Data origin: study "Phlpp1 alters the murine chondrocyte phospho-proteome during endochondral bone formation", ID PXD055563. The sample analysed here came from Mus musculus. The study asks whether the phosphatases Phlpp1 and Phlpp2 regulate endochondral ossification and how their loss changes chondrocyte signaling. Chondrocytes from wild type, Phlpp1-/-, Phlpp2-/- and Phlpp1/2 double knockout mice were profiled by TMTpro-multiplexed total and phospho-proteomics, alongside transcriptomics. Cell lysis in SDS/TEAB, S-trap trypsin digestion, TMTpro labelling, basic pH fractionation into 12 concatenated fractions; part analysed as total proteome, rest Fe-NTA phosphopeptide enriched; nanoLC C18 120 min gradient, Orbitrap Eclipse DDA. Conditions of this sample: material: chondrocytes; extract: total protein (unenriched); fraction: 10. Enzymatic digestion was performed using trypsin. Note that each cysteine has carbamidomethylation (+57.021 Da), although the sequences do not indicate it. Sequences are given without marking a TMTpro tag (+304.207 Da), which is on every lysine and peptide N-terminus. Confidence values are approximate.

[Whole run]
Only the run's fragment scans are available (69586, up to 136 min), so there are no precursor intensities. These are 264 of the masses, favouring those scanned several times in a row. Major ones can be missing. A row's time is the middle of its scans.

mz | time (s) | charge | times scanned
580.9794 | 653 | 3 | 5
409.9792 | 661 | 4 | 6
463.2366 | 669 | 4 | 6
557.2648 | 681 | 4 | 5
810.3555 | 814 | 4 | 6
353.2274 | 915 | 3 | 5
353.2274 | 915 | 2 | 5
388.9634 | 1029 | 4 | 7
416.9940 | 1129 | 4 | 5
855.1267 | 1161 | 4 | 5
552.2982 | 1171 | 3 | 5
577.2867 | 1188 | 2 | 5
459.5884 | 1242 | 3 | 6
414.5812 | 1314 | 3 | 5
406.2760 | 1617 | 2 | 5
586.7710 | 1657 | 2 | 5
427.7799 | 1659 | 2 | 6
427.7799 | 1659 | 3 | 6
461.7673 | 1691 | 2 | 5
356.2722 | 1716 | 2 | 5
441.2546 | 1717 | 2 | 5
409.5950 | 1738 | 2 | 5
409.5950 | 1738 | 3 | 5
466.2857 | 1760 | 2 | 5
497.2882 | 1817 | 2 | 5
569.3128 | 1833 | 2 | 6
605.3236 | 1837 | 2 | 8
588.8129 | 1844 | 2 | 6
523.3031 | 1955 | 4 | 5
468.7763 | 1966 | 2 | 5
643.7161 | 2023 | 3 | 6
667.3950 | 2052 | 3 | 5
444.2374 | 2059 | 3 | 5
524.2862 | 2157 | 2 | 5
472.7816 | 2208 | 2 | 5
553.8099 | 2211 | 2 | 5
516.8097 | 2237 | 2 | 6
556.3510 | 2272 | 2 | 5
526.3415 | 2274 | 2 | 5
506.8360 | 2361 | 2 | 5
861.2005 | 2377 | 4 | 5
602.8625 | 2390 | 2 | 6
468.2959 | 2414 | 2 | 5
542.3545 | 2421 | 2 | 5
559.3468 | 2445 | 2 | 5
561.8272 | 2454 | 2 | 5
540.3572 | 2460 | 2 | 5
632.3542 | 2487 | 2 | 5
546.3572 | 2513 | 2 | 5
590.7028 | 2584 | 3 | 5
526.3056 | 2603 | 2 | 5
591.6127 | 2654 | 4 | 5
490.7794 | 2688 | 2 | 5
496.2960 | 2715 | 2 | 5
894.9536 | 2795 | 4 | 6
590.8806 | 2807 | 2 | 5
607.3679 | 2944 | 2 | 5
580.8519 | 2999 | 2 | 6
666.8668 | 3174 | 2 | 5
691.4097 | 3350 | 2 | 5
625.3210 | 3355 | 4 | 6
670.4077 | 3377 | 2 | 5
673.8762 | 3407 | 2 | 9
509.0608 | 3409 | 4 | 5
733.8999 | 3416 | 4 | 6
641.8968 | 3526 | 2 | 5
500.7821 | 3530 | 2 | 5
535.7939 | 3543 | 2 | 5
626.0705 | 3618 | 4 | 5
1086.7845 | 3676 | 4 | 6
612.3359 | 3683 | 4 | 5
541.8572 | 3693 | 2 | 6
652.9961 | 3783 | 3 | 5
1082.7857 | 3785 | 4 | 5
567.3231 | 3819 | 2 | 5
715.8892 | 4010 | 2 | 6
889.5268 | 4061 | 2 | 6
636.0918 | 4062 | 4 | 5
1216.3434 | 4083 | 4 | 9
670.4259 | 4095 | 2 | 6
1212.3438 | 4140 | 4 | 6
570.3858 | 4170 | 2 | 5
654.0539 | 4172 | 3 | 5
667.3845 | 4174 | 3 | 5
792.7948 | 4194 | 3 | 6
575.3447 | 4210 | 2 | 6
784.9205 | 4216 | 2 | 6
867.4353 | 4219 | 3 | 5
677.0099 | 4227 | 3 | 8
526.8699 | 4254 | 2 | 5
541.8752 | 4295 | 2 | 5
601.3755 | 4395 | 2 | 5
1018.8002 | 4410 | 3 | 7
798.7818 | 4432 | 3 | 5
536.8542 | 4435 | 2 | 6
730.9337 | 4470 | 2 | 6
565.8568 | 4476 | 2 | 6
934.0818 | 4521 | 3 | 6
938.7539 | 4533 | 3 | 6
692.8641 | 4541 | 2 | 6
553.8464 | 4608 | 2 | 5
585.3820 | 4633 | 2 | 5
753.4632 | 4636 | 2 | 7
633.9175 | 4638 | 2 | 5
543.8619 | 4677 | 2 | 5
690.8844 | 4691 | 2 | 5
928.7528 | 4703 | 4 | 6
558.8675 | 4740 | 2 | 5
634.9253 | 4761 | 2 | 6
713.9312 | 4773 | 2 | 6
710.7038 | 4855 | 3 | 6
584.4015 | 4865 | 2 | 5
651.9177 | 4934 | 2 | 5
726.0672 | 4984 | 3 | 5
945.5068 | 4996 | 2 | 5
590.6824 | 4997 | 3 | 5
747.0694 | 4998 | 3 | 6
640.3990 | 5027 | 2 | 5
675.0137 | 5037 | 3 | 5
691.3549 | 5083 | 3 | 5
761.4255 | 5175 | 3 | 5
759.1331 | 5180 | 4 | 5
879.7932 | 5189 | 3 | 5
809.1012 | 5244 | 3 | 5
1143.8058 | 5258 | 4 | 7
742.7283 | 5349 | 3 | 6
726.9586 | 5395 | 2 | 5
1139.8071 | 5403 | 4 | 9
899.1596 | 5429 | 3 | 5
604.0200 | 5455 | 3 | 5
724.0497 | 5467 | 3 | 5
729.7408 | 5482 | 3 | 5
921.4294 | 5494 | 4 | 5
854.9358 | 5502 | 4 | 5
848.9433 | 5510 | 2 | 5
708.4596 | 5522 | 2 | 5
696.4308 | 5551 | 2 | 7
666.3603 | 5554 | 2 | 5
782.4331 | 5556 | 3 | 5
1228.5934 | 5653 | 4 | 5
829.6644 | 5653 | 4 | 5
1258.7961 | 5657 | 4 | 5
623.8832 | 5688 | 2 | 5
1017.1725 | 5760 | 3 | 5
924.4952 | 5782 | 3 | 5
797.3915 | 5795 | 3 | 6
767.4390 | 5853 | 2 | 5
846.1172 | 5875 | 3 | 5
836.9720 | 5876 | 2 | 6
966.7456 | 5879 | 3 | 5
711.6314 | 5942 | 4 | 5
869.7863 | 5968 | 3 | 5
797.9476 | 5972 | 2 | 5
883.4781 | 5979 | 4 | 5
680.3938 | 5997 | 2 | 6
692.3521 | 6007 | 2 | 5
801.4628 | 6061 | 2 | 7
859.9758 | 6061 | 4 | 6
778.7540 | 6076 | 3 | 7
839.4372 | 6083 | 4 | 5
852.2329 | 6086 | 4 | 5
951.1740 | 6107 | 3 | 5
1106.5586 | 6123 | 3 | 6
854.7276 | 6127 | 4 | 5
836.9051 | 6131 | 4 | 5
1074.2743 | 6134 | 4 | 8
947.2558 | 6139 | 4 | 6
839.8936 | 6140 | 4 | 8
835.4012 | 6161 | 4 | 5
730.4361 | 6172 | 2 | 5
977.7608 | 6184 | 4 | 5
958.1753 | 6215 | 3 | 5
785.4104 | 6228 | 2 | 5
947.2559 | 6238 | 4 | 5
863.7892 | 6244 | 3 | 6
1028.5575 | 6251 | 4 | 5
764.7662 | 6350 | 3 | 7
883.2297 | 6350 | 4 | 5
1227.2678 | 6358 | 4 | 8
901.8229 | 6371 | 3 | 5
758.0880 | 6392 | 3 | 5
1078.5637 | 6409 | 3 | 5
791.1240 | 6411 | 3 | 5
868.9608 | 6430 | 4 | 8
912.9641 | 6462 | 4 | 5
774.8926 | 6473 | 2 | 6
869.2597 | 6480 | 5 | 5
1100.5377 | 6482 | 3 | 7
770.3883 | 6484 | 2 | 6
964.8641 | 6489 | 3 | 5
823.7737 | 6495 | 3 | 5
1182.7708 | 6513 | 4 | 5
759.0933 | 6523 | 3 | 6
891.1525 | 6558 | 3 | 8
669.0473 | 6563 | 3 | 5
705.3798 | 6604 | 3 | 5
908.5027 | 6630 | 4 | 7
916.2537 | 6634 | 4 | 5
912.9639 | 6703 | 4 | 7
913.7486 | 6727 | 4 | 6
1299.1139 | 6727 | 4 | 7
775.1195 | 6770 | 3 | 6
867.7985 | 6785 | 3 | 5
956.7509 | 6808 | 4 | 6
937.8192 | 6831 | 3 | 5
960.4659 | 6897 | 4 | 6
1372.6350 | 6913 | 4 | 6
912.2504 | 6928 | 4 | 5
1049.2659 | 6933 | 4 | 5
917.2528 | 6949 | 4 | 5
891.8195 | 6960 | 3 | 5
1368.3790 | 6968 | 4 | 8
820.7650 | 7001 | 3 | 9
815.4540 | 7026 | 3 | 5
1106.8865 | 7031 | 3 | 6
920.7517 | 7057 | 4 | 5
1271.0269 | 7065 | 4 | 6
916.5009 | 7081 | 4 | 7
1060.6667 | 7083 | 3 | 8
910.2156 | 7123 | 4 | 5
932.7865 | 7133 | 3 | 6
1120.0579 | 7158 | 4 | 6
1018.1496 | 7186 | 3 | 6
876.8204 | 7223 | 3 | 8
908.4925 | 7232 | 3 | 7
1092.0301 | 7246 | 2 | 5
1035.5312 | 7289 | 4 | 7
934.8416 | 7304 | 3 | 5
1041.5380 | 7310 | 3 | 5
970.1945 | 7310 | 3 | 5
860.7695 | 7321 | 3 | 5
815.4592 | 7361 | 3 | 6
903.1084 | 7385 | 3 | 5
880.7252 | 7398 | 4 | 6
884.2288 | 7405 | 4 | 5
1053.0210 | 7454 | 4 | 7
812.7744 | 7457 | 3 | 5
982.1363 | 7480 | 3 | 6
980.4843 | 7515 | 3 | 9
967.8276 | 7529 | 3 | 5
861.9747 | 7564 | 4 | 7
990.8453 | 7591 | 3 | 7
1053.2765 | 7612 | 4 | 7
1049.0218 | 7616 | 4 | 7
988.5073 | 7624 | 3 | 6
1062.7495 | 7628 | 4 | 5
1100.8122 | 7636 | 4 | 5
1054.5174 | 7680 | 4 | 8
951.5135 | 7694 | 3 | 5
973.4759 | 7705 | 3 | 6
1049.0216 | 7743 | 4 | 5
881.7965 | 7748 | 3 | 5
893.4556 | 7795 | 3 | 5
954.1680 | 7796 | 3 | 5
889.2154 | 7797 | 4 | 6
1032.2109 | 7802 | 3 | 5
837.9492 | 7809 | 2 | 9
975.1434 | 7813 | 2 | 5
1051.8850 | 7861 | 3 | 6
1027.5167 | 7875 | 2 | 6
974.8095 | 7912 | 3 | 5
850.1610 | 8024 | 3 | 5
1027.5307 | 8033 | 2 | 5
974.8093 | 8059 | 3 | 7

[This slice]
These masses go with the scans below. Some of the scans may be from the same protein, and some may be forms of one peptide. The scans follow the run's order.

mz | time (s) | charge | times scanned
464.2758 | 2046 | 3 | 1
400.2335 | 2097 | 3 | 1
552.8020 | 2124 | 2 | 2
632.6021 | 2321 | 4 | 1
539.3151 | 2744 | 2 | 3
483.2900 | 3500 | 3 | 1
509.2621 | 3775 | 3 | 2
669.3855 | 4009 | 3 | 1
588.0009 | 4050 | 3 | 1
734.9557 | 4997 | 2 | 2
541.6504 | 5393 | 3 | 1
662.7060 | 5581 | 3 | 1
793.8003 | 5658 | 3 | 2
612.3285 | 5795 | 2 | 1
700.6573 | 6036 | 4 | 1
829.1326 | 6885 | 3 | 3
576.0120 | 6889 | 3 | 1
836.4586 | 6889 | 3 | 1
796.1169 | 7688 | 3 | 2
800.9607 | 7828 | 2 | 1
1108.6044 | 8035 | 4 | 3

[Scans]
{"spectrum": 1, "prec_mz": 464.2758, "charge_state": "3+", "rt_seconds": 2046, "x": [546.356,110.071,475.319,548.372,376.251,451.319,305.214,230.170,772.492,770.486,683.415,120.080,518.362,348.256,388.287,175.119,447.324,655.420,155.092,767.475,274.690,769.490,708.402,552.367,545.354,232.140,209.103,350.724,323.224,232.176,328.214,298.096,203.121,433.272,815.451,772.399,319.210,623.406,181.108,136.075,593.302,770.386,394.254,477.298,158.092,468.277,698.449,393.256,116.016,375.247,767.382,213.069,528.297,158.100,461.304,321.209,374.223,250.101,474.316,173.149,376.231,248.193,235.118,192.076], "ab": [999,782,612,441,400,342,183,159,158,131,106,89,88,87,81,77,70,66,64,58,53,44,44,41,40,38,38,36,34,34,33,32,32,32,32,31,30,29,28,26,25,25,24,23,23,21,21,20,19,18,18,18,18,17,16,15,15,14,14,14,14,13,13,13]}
Annotated peaks: 451.319 y1 | 548.372 y2 | 274.690 y2 2+ | 708.402 y3 | 376.251 b1 | 475.319 b2 | 546.356 b3 | 683.415 b4 | 348.256 a1 | 447.324 a2 | 518.362 a3 | 655.420 a4 | 181.108 internal-AH-CO | 209.103 internal-AH | 298.096 internal-HC | 110.071 Imm-H | 305.214 cleaved tag
Peptide matches:
  AVAHCPK - confident
From: Pre-mRNA-processing factor 6 (Prpf6, Q91YR7)

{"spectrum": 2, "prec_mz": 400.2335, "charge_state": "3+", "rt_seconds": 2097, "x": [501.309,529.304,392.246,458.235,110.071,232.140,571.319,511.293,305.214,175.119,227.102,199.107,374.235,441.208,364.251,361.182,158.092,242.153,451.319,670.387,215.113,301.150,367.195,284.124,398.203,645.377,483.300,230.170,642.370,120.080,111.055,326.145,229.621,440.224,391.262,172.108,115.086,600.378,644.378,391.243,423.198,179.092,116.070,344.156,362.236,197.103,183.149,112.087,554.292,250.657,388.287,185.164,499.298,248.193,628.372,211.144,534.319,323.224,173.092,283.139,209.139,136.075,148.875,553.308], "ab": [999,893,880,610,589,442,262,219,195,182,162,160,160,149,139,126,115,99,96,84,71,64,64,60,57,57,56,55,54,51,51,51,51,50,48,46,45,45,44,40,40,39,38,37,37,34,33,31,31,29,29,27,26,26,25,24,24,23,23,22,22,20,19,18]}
Annotated peaks: 175.119 y1 | 232.140 y2 | 361.182 y3 | 458.235 y4 | 229.621 y4 2+ | 571.319 y5 | 670.387 y6 | 392.246 b1 | 529.304 b2 | 628.372 b3 | 158.092 y1-NH3 | 215.113 y2-NH3 | 344.156 y3-NH3 | 440.224 y4-H2O | 441.208 y4-NH3 | 553.308 y5-H2O | 554.292 y5-NH3 | 511.293 b2-H2O | 364.251 a1 | 501.309 a2 | 600.378 a3 | 183.149 internal-LP-CO | 199.107 internal-PE-CO | 211.144 internal-LP | 227.102 internal-PE | 284.124 internal-PEG | 110.071 Imm-H | 112.087 Imm-R-NH3 | 305.214 cleaved tag
Peptide matches:
  SHVLPEGR - confident
From: Interferon regulatory factor 2-binding protein 1 (Irf2bp1, Q8R3Y8)

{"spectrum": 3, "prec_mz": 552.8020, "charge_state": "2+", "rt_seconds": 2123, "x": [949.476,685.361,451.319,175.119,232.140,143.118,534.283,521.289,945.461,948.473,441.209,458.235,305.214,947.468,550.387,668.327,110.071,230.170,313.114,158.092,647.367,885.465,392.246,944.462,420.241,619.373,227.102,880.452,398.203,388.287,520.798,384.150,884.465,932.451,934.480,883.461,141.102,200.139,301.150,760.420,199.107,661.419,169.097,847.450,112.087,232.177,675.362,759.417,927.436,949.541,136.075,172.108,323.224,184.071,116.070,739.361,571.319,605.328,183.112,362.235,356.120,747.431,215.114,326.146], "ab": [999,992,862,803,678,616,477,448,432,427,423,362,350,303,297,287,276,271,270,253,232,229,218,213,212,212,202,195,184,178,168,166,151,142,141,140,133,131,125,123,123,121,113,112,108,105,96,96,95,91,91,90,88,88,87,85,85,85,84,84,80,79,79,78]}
Annotated peaks: 175.119 y1 | 232.140 y2 | 458.235 y4 | 571.319 y5 | 685.361 y6 | 420.241 b1 | 534.283 b2 | 647.367 b3 | 158.092 y1-NH3 | 215.114 y2-NH3 | 441.209 y4-NH3 | 392.246 a1 | 619.373 a3 | 112.087 Imm-R-NH3 | 305.214 cleaved tag
Peptide matches:
  DNIPEGR - fairly confident
From: Complement C3 (C3, Q2UVX4, Bos taurus), a common contaminant

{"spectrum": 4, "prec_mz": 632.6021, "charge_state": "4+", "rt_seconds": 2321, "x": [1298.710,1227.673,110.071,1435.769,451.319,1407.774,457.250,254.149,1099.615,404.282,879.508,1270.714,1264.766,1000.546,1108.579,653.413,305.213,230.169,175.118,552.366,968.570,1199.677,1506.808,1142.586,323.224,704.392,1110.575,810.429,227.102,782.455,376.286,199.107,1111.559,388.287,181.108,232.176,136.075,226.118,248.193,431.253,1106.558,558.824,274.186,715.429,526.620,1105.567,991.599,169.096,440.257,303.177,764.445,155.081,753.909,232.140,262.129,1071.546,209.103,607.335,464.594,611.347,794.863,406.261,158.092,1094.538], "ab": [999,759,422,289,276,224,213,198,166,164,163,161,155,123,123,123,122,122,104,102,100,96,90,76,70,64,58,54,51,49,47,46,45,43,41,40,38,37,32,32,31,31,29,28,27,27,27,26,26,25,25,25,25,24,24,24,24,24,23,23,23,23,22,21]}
Annotated peaks: 451.319 y1 | 552.366 y2 | 653.413 y3 | 782.455 y4 | 879.508 y5 | 440.257 y5 2+ | 1000.546 b6 | 1099.615 b7 | 1227.673 b8 | 1298.710 b9 | 1435.769 b10 | 1506.808 b11 | 753.909 b11 2+ | 526.620 b12 3+ | 764.445 y4-H2O | 431.253 y5-H2O 2+ | 1199.677 a8 | 1270.714 a9 | 1407.774 a10 | 169.096 internal-AP | 181.108 internal-AH-CO | 199.107 internal-PE-CO | 209.103 internal-AH | 226.118 internal-PQ | 227.102 internal-PE | 110.071 Imm-H | 305.213 cleaved tag
Peptide matches:
  GRPQQEVQAHAAAPETTK - confident
From: Disks large-associated protein 5 (Dlgap5, Q8K4R9)

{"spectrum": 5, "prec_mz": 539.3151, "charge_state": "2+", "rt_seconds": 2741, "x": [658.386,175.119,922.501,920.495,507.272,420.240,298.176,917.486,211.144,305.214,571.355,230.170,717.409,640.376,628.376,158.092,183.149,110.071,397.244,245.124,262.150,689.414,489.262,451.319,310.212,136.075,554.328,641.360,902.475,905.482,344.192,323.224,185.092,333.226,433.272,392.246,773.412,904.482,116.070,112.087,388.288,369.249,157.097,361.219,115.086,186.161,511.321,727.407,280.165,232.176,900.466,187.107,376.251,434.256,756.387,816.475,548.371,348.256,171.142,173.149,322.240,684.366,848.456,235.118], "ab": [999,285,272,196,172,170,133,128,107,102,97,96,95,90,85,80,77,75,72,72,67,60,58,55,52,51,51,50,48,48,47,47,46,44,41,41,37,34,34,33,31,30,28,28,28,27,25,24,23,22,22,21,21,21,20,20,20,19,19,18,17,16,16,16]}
Annotated peaks: 175.119 y1 | 262.150 y2 | 361.219 y3 | 571.355 y5 | 658.386 y6 | 420.240 b1 | 507.272 b2 | 717.409 b4 | 816.475 b5 | 158.092 y1-NH3 | 245.124 y2-NH3 | 344.192 y3-NH3 | 554.328 y5-NH3 | 640.376 y6-H2O | 641.360 y6-NH3 | 489.262 b2-H2O | 392.246 a1 | 689.414 a4 | 157.097 internal-SP-CO | 183.149 internal-PL-CO | 185.092 internal-SP | 187.107 internal-VS | 211.144 internal-PL | 280.165 internal-SPL-H2O | 298.176 internal-SPL | 310.212 internal-PLV | 397.244 internal-SPLV | 112.087 Imm-R-NH3 | 305.214 cleaved tag
Peptide matches:
  N(deam)SPLVSR - confident
From: Malate dehydrogenase, mitochondrial (Mdh2, P08249)

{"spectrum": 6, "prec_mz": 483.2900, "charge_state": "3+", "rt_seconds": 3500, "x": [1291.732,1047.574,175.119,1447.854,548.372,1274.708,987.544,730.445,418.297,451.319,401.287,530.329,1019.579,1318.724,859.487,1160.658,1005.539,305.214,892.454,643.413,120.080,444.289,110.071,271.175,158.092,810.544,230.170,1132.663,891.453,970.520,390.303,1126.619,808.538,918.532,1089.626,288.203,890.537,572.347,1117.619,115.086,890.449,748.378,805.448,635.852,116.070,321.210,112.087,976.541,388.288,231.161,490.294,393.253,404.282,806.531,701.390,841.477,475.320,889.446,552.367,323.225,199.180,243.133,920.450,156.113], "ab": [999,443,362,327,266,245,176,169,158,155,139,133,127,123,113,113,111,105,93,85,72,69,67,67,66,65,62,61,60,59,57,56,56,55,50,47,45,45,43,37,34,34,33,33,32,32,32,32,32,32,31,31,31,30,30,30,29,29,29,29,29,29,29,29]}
Annotated peaks: 175.119 y1 | 288.203 y2 | 401.287 y3 | 530.329 y4 | 643.413 y5 | 730.445 y6 | 859.487 y7 | 987.544 y8 | 231.161 b1 2+ | 805.448 b4 | 918.532 b5 | 1047.574 b6 | 1160.658 b7 | 158.092 y1-NH3 | 271.175 y2-NH3 | 841.477 y7-H2O | 970.520 y8-NH3 | 572.347 b2-NH3 | 701.390 b3-NH3 | 890.537 a5 | 1019.579 a6 | 1132.663 a7 | 1447.854 parent | 112.087 Imm-R-NH3 | 305.214 cleaved tag
Peptide matches:
  RQESLELIR - confident
From: Complement C3 (C3, Q2UVX4, Bos taurus), a common contaminant

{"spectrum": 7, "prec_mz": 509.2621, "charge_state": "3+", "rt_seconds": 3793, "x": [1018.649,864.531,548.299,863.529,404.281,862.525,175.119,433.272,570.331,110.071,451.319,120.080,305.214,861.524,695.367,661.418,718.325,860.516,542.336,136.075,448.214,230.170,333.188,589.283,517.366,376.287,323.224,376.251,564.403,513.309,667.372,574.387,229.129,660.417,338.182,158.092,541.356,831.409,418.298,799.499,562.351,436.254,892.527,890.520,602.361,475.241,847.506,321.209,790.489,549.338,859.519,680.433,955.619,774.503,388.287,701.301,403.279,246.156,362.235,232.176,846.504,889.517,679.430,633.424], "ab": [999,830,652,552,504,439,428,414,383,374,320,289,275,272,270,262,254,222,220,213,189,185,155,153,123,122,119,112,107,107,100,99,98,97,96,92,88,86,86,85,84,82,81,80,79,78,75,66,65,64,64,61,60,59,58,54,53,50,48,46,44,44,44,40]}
Annotated peaks: 175.119 y1 | 338.182 y2 | 475.241 y3 | 589.283 y4 | 718.325 y5 | 831.409 y6 | 376.251 b1 | 433.272 b2 | 548.299 b3 | 695.367 b4 | 158.092 y1-NH3 | 701.301 y5-NH3 | 667.372 a4 | 110.071 Imm-H | 120.080 Imm-F | 136.075 Imm-Y | 305.214 cleaved tag
Peptide matches:
  AGDFLENHYR - confident
From: Complement C3 (C3, Q2UVX4, Bos taurus), a common contaminant

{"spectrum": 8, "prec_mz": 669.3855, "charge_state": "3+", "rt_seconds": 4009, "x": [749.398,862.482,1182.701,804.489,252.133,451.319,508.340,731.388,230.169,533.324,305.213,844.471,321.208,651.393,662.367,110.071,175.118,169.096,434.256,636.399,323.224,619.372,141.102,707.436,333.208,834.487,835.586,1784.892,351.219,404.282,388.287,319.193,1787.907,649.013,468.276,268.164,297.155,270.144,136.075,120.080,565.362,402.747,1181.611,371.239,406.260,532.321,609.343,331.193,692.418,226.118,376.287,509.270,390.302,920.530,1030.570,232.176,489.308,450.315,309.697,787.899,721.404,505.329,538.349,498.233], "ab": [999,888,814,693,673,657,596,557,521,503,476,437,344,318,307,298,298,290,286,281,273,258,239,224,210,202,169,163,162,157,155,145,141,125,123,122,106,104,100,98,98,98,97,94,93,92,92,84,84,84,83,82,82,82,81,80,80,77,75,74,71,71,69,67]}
Annotated peaks: 451.319 y1 | 508.340 y2 | 636.399 y3 | 707.436 y4 | 804.489 y5 | 402.747 y5 2+ | 434.256 b1 | 533.324 b2 | 662.367 b3 | 749.398 b4 | 862.482 b5 | 1030.570 b7 | 619.372 y3-NH3 | 731.388 b4-H2O | 844.471 b5-H2O | 406.260 a1 | 505.329 a2 | 721.404 a4 | 834.487 a5 | 141.102 internal-PA-CO | 169.096 internal-PA | 252.133 internal-PAT-H2O | 270.144 internal-PAT | 297.155 internal-PAQ | 509.270 internal-PATAPA | 305.213 cleaved tag
Peptide matches:
  EVESLPATAPAQGK - confident
From: Disks large-associated protein 5 (Dlgap5, Q8K4R9)

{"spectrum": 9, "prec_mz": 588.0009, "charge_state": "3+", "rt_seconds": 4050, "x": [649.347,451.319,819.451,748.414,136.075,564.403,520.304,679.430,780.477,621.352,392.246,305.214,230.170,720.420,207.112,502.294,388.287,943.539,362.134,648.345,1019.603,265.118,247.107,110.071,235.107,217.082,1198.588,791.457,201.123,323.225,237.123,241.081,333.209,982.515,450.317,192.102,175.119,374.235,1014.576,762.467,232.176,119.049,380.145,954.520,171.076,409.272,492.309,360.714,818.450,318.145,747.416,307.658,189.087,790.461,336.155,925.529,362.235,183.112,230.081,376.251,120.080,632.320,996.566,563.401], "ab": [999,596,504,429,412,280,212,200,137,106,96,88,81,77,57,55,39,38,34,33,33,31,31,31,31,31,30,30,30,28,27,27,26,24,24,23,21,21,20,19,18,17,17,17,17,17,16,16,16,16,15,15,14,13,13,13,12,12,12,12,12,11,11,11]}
Annotated peaks: 451.319 y1 | 564.403 y2 | 679.430 y3 | 780.477 y4 | 943.539 y5 | 1014.576 y6 | 392.246 b1 | 520.304 b2 | 649.347 b3 | 748.414 b4 | 819.451 b5 | 982.515 b6 | 1198.588 b8 | 762.467 y4-H2O | 925.529 y5-H2O | 996.566 y6-H2O | 502.294 b2-H2O | 632.320 b3-NH3 | 492.309 a2 | 621.352 a3 | 720.420 a4 | 791.457 a5 | 954.520 a6 | 189.087 internal-TD-CO | 207.112 internal-AY-CO | 217.082 internal-TD | 235.107 internal-AY | 237.123 internal-YT-CO | 247.107 internal-YT-H2O | 265.118 internal-YT | 318.145 internal-AYT-H2O | 336.155 internal-AYT | 362.134 internal-YTD-H2O | 380.145 internal-YTD | 136.075 Imm-Y | 305.214 cleaved tag
Peptide matches:
  SQEVAYTDIK - confident
From: Glycogen synthase kinase-3 alpha (Gsk3a, Q2NL51)

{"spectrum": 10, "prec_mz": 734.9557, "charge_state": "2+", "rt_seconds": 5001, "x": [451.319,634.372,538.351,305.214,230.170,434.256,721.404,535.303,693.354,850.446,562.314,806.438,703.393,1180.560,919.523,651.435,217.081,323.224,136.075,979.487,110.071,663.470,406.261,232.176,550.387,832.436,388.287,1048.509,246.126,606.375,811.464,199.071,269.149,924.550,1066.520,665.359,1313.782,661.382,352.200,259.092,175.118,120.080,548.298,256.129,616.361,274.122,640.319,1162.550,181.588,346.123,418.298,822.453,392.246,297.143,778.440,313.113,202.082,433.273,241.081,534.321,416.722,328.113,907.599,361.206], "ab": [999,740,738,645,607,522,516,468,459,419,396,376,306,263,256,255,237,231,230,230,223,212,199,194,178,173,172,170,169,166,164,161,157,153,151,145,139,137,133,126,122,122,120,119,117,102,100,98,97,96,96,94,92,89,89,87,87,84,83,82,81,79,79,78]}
Annotated peaks: 451.319 y1 | 550.387 y2 | 663.470 y3 | 907.599 y5 | 434.256 b1 | 562.314 b2 | 693.354 b3 | 806.438 b4 | 919.523 b5 | 406.261 a1 | 534.321 a2 | 665.359 a3 | 778.440 a4 | 305.214 cleaved tag
Peptide matches:
  EQMILVK - confident
From: Conserved oligomeric Golgi complex subunit 7 (Cog7, Q3UM29)
Further peaks fit a co-eluting peptide: ETVSEESNVLCLSK (3+, m/z 735.06): 535.303 b2 | 538.351 y2 | 634.372 b3 | 651.435 y3 | 721.404 b4 | 811.464 y4 | 850.446 b5 | 924.550 y5 | 979.487 b6 | 1066.520 b7 | 1180.560 b8

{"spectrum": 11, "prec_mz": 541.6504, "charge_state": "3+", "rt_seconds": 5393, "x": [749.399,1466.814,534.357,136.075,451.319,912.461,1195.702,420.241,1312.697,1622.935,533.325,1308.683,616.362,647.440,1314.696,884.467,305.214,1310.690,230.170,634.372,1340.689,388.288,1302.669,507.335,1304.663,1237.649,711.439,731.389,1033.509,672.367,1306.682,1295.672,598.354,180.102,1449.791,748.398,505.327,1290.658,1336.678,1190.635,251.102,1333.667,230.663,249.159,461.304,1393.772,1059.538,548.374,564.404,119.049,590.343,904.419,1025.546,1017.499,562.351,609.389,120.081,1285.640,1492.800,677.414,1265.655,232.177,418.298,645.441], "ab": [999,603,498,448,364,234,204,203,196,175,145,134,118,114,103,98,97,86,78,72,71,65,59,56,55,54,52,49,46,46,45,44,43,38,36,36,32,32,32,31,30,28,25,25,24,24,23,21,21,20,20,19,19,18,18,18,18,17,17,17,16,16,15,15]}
Annotated peaks: none
Peptide matches: no confident match

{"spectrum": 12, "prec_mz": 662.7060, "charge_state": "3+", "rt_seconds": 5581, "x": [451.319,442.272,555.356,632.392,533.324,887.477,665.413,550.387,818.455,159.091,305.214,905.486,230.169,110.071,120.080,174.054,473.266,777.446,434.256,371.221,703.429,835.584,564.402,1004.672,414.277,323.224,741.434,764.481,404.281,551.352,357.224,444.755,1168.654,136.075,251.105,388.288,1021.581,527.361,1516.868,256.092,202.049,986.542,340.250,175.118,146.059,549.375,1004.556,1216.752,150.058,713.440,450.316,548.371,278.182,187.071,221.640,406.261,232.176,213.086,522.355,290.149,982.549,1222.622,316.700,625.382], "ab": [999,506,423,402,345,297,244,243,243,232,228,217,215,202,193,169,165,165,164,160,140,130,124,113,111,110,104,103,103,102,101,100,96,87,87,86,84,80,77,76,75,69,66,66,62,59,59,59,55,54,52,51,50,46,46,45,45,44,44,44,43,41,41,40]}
Annotated peaks: 451.319 y1 | 550.387 y2 | 665.413 y3 | 764.481 y4 | 982.549 y5 | 1168.654 y7 | 434.256 b1 | 533.324 b2 | 632.392 b3 | 703.429 b4 | 818.455 b5 | 905.486 b6 | 1004.556 b7 | 1222.622 b8 | 887.477 b6-H2O | 986.542 b7-H2O | 406.261 a1 | 187.071 internal-AD | 159.091 Imm-W | 305.214 cleaved tag
Peptide matches:
  EVVADSVW(diox)VDVK - fairly confident
From: Complement C3 (C3, Q2UVX4, Bos taurus), a common contaminant

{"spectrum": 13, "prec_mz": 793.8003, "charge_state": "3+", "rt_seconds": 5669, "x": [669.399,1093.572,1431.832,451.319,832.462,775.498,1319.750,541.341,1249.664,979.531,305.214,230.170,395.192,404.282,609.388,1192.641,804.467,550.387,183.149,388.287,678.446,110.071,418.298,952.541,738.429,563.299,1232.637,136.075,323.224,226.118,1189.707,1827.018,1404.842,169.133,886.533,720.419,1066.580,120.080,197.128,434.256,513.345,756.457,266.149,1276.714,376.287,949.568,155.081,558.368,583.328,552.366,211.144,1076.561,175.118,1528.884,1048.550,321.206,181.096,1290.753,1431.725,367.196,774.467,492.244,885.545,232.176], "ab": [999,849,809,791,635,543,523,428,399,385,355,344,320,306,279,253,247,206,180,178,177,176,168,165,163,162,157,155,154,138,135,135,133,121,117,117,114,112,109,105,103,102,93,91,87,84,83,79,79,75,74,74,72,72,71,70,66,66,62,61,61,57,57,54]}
Annotated peaks: 451.319 y1 | 550.387 y2 | 678.446 y4 | 775.498 y5 | 404.282 b1 | 541.341 b2 | 669.399 b3 | 832.462 b4 | 979.531 b5 | 1093.572 b6 | 1192.641 b7 | 1249.664 b8 | 886.533 y6-NH3 | 1232.637 b8-NH3 | 376.287 a1 | 513.345 a2 | 804.467 a4 | 155.081 internal-PG | 226.118 internal-QP | 110.071 Imm-H | 120.080 Imm-F | 136.075 Imm-Y | 305.214 cleaved tag
Peptide matches:
  VHQYFNVGLIQPGAVK at M+1 - confident
From: Complement C3 (C3, Q2UVX4, Bos taurus), a common contaminant

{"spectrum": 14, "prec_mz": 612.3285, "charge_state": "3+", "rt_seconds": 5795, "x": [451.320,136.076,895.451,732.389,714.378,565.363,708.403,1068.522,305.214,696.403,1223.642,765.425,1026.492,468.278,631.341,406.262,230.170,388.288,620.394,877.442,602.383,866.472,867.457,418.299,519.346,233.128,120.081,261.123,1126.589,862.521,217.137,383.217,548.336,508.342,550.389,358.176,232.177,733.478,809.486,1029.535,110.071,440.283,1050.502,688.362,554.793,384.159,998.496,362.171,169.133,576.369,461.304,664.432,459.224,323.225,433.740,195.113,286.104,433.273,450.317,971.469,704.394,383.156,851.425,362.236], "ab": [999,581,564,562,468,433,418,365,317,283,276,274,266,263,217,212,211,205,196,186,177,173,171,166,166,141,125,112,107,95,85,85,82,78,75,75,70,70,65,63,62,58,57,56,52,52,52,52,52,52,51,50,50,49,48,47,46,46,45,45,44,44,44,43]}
Annotated peaks: 451.320 y1 | 565.363 y2 | 696.403 y3 | 809.486 y4 | 468.278 b1 | 631.341 b2 | 732.389 b3 | 895.451 b4 | 1026.492 b5 | 548.336 y2-NH3 | 714.378 b3-H2O | 877.442 b4-H2O | 440.283 a1 | 704.394 a3 | 867.457 a4 | 998.496 a5 | 136.076 Imm-Y | 305.214 cleaved tag
Peptide matches:
  YYTYMIMNK - confident
From: Complement C3 (C3, Q2UVX4, Bos taurus), a common contaminant

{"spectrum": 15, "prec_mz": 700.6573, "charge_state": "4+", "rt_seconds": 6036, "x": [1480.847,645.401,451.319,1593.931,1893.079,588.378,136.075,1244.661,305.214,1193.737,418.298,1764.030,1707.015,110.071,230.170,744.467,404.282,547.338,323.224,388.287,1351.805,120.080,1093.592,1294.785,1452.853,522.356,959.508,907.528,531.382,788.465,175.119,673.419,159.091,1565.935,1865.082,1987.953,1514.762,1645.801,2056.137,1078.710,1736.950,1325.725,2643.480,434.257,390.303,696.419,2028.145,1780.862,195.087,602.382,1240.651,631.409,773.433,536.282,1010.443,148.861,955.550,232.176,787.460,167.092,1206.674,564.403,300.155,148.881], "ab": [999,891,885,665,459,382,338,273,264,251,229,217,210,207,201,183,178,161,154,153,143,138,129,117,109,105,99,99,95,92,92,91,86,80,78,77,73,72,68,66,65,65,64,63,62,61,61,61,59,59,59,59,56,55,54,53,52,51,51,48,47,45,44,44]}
Annotated peaks: 451.319 y1 | 588.378 y2 | 645.401 y3 | 744.467 y4 | 907.528 y5 | 1093.592 y7 | 1206.674 y8 | 418.298 b1 | 531.382 b2 | 1078.710 b4 | 1193.737 b5 | 1294.785 b6 | 1351.805 b7 | 1480.847 b8 | 1593.931 b9 | 1707.015 b10 | 1764.030 b11 | 1893.079 b12 | 2056.137 b13 | 788.465 b9-H2O 2+ | 390.303 a1 | 1452.853 a8 | 1565.935 a9 | 1865.082 a12 | 2028.145 a13 | 167.092 internal-GH-CO | 195.087 internal-GH | 300.155 internal-GEL | 110.071 Imm-H | 136.075 Imm-Y | 305.214 cleaved tag
Peptide matches:
  LLDKDTGELLGEYVGHK - confident
From: WD repeat domain-containing protein 83 (Wdr83, Q9DAJ4)

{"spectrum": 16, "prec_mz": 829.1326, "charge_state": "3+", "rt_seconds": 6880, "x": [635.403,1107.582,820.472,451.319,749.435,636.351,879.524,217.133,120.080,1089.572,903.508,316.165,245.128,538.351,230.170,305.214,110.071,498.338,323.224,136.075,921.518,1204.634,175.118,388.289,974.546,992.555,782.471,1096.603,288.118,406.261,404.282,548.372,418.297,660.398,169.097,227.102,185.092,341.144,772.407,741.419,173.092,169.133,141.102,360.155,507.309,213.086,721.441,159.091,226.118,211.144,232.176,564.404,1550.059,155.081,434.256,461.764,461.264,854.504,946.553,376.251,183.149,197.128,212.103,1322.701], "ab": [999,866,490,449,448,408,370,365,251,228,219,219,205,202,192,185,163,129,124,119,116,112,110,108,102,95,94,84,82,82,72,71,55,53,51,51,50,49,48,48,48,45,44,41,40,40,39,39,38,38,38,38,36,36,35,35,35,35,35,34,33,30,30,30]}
Annotated peaks: 451.319 y1 | 538.351 y2 | 635.403 y3 | 782.471 y4 | 879.524 y5 | 406.261 b1 | 507.309 b2 | 636.351 b3 | 749.435 b4 | 820.472 b5 | 921.518 b6 | 992.555 b7 | 1107.582 b8 | 1204.634 b9 | 903.508 b6-H2O | 974.546 b7-H2O | 1089.572 b8-H2O | 721.441 a4 | 141.102 internal-AP-CO | 155.081 internal-AT-H2O | 169.097 internal-AP | 173.092 internal-AT | 185.092 internal-PS | 213.086 internal-DP | 217.133 internal-PF-CO | 245.128 internal-PF | 288.118 internal-TAD | 316.165 internal-PFA | 360.155 internal-DPF | 120.080 Imm-F | 305.214 cleaved tag
Peptide matches:
  TTELATADPFALAPFPSK - confident
From: AP2 associated kinase 1 (Aak1, A0A571BEI2)

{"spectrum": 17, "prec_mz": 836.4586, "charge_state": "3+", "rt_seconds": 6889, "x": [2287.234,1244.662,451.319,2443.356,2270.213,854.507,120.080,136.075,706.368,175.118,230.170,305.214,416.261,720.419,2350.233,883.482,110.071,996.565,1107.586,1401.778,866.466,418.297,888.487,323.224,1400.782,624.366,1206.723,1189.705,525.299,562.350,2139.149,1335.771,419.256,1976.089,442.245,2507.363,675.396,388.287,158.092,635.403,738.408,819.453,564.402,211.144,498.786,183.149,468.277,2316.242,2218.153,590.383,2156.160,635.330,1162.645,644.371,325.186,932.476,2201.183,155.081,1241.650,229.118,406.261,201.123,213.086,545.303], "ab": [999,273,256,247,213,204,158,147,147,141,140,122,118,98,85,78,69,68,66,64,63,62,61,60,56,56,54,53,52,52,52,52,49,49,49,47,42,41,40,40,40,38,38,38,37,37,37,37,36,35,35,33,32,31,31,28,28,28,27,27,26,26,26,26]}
Annotated peaks: 175.118 y1 | 416.261 y4 | 545.303 y5 | 644.371 y6 | 854.507 y8 | 562.350 y10 2+ | 468.277 b1 | 525.299 b2 | 624.366 b3 | 738.408 b4 | 866.466 b5 | 158.092 y1-NH3 | 1206.723 y11-CH4SO | 1335.771 y12-CH4SO | 1976.089 y18-CH4SO | 2156.160 b17-CH4SO | 2507.363 parent | 136.075 Imm-Y | 305.214 cleaved tag
Peptide matches:
  YGVNQLEEM(ox)LRPLVEAGLR - confident
From: Delta-aminolevulinic acid dehydratase (Alad, P10518)

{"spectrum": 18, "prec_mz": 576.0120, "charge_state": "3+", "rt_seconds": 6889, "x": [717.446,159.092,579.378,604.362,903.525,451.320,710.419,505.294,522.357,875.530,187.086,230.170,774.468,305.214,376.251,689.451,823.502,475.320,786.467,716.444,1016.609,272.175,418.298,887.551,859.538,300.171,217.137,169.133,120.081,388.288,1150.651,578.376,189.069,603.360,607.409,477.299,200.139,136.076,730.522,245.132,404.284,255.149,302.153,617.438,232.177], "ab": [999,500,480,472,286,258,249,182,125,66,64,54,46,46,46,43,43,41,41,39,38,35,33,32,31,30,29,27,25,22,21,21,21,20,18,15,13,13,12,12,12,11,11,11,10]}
Annotated peaks: 451.320 y1 | 522.357 y2 | 579.378 y3 | 710.419 y4 | 823.502 y5 | 376.251 b1 | 505.294 b2 | 604.362 b3 | 717.446 b4 | 903.525 b5 | 1016.609 b6 | 477.299 a2 | 689.451 a4 | 875.530 a5 | 189.069 internal-MG | 217.137 internal-LM-CO | 245.132 internal-LM | 272.175 internal-LW-CO | 300.171 internal-LW | 302.153 internal-LMG | 159.092 Imm-W | 305.214 cleaved tag
Peptide matches:
  AEVLWLMGAK - confident
From: Pre-mRNA-processing factor 6 (Prpf6, Q91YR7)

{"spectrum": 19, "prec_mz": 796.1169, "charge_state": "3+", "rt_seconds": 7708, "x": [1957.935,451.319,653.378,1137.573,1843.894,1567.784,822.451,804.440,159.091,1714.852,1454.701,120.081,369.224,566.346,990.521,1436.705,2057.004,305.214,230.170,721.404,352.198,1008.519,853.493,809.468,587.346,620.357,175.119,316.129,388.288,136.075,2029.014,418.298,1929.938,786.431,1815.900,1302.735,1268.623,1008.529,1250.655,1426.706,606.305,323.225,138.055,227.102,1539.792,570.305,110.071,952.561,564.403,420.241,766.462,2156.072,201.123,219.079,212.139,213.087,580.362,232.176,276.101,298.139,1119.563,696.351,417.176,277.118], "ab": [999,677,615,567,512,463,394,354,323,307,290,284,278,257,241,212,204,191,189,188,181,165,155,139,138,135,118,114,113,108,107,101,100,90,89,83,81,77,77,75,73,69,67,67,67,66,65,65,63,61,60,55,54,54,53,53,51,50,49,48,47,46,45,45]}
Annotated peaks: 451.319 y1 | 566.346 y2 | 653.378 y3 | 766.462 y4 | 853.493 y5 | 952.561 y6 | 420.241 b1 | 620.357 b3 | 721.404 b4 | 822.451 b5 | 1008.529 b6 | 1137.573 b7 | 1250.655 b8 | 804.440 b5-H2O | 990.521 b6-H2O | 1119.563 b7-H2O | 417.176 internal-TWE | 159.091 Imm-W | 305.214 cleaved tag
Peptide matches:
  DSITTWEILAVSLSDK - confident
From: Complement C3 (C3, Q2UVX4, Bos taurus), a common contaminant

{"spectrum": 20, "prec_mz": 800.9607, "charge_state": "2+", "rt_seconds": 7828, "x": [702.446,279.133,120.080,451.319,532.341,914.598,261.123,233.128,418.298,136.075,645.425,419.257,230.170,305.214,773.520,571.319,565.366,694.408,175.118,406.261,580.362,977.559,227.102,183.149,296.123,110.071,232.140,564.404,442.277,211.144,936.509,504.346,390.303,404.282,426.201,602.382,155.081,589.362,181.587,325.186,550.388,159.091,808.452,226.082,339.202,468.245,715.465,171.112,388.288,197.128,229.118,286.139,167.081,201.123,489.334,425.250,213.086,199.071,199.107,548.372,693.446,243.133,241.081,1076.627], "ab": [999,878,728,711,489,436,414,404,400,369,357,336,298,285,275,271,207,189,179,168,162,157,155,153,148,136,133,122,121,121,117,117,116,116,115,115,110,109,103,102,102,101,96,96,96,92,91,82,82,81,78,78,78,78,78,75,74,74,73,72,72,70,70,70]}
Annotated peaks: none
Peptide matches: no peptide assigned

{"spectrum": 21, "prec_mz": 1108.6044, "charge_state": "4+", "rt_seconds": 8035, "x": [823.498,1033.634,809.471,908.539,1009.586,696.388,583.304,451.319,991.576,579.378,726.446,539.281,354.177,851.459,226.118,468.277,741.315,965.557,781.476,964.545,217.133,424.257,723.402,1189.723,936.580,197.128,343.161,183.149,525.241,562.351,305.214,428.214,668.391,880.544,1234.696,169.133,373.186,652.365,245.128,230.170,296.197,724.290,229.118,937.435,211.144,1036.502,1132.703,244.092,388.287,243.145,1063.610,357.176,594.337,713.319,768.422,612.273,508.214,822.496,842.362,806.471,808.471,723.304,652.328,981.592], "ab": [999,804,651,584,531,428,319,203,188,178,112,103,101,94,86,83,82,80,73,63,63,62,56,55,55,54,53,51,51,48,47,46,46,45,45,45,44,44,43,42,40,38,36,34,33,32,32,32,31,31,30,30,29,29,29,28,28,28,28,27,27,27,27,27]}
Annotated peaks: 451.319 y1 | 579.378 y2 | 726.446 y3 | 823.498 y4 | 936.580 y5 | 1033.634 y6 | 1132.703 y7 | 1189.723 y8 | 468.277 b1 | 583.304 b2 | 696.388 b3 | 809.471 b4 | 908.539 b5 | 1009.586 b6 | 1234.696 b8 | 562.351 y2-NH3 | 806.471 y4-NH3 | 1063.610 y17-H2O 2+ | 991.576 b6-H2O | 668.391 a3 | 781.476 a4 | 880.544 a5 | 981.592 a6 | 169.133 internal-PV-CO | 183.149 internal-PL-CO | 197.128 internal-PV | 211.144 internal-PL | 217.133 internal-PF-CO | 226.118 internal-PQ | 229.118 internal-DL | 244.092 internal-QD | 245.128 internal-PF | 296.197 internal-PVV | 343.161 internal-VQD | 354.177 internal-PQQ | 357.176 internal-QDL | 373.186 internal-PFQ | 424.257 internal-PVVQ | 428.214 internal-QDLA | 525.241 internal-PQQGN | 539.281 internal-PVVQD | 612.273 internal-PQQGNS | 652.365 internal-PVVQDL | 305.214 cleaved tag
Peptide matches:
  YDLLVTPQQGNSEPVVQDLAQLVEEATGVPLPFQK - fairly confident
From: BAG family molecular chaperone regulator 1 (Bag1, Q60739)

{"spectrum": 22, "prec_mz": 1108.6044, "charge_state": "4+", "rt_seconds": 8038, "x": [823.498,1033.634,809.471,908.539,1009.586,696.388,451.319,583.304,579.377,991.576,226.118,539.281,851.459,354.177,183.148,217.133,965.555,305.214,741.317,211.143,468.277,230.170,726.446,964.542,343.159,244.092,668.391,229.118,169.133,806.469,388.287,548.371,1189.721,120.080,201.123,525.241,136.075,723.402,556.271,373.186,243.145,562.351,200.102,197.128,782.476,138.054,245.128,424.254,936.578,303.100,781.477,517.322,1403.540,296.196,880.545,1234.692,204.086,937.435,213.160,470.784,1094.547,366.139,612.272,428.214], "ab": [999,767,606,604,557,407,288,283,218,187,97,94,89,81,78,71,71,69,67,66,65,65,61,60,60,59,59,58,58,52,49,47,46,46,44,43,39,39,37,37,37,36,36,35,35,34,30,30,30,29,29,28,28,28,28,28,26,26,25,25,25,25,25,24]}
Same precursor as scan 21 and at about the same time. Recurring here: scan 21's b8, y1, y2, y3, y4, y5, y6 and y8.
Annotated peaks: 451.319 y1 | 579.377 y2 | 726.446 y3 | 823.498 y4 | 936.578 y5 | 1033.634 y6 | 517.322 y6 2+ | 1189.721 y8 | 468.277 b1 | 583.304 b2 | 696.388 b3 | 809.471 b4 | 908.539 b5 | 1009.586 b6 | 1234.692 b8 | 562.351 y2-NH3 | 806.469 y4-NH3 | 991.576 b6-H2O | 668.391 a3 | 781.477 a4 | 880.545 a5 | 169.133 internal-PV-CO | 183.148 internal-PL-CO | 197.128 internal-PV | 200.102 internal-AQ | 201.123 internal-VT | 211.143 internal-PL | 213.160 internal-LV | 217.133 internal-PF-CO | 226.118 internal-PQ | 229.118 internal-DL | 244.092 internal-QD | 245.128 internal-PF | 296.196 internal-PVV | 343.159 internal-VQD | 354.177 internal-PQQ | 373.186 internal-PFQ | 424.254 internal-PVVQ | 428.214 internal-QDLA | 525.241 internal-PQQGN | 539.281 internal-PVVQD | 612.272 internal-PQQGNS | 120.080 Imm-F | 136.075 Imm-Y | 305.214 cleaved tag
Peptide matches:
  YDLLVTPQQGNSEPVVQDLAQLVEEATGVPLPFQK - fairly confident
From: BAG family molecular chaperone regulator 1 (Bag1, Q60739)

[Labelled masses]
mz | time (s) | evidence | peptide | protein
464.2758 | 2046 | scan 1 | AVAHCPK | Prpf6
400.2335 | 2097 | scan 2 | SHVLPEGR | Irf2bp1
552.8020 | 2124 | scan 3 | DNIPEGR | C3 of Bos taurus, a contaminant
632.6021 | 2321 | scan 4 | GRPQQEVQAHAAAPETTK | Dlgap5
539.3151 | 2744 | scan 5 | N(deam)SPLVSR | Mdh2
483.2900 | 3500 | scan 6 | RQESLELIR | C3 of Bos taurus, a contaminant
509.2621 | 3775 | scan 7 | AGDFLENHYR | C3 of Bos taurus, a contaminant
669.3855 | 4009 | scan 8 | EVESLPATAPAQGK | Dlgap5
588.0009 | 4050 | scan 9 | SQEVAYTDIK | Gsk3a
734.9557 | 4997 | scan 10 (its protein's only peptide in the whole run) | EQMILVK | Cog7 (rests on one peptide)
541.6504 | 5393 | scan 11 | unknown | -
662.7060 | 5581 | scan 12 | EVVADSVW(diox)VDVK | C3 of Bos taurus, a contaminant
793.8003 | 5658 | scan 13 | VHQYFNVGLIQPGAVK at M+1 | C3 of Bos taurus, a contaminant
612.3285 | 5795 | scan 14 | YYTYMIMNK | C3 of Bos taurus, a contaminant
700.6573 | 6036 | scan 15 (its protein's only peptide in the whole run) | LLDKDTGELLGEYVGHK | Wdr83 (rests on one peptide)
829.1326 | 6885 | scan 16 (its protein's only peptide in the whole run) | TTELATADPFALAPFPSK | Aak1 (rests on one peptide)
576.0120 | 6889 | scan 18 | AEVLWLMGAK | Prpf6
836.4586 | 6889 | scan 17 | YGVNQLEEM(ox)LRPLVEAGLR | Alad
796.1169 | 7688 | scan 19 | DSITTWEILAVSLSDK | C3 of Bos taurus, a contaminant
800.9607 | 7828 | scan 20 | unknown | -
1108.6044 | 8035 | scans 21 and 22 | YDLLVTPQQGNSEPVVQDLAQLVEEATGVPLPFQK | Bag1

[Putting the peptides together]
- Scans 1 and 18: 2 peptides of Pre-mRNA-processing factor 6 (Prpf6, Q91YR7). These scans cover residues 600-616 of its 941 residues.
- Scans 3, 6, 7, 12, 13, 14 and 19: 7 peptides of Complement C3 (C3, Q2UVX4, Bos taurus), a common contaminant. These scans cover residues 427-433, 487-495, 543-554, 796-811, 1041-1049, 1171-1180 and 1461-1476 of its 1661 residues.
- Scans 4 and 8: 2 peptides of Disks large-associated protein 5 (Dlgap5, Q8K4R9). These scans cover residues 288-301 and 565-582 of its 808 residues.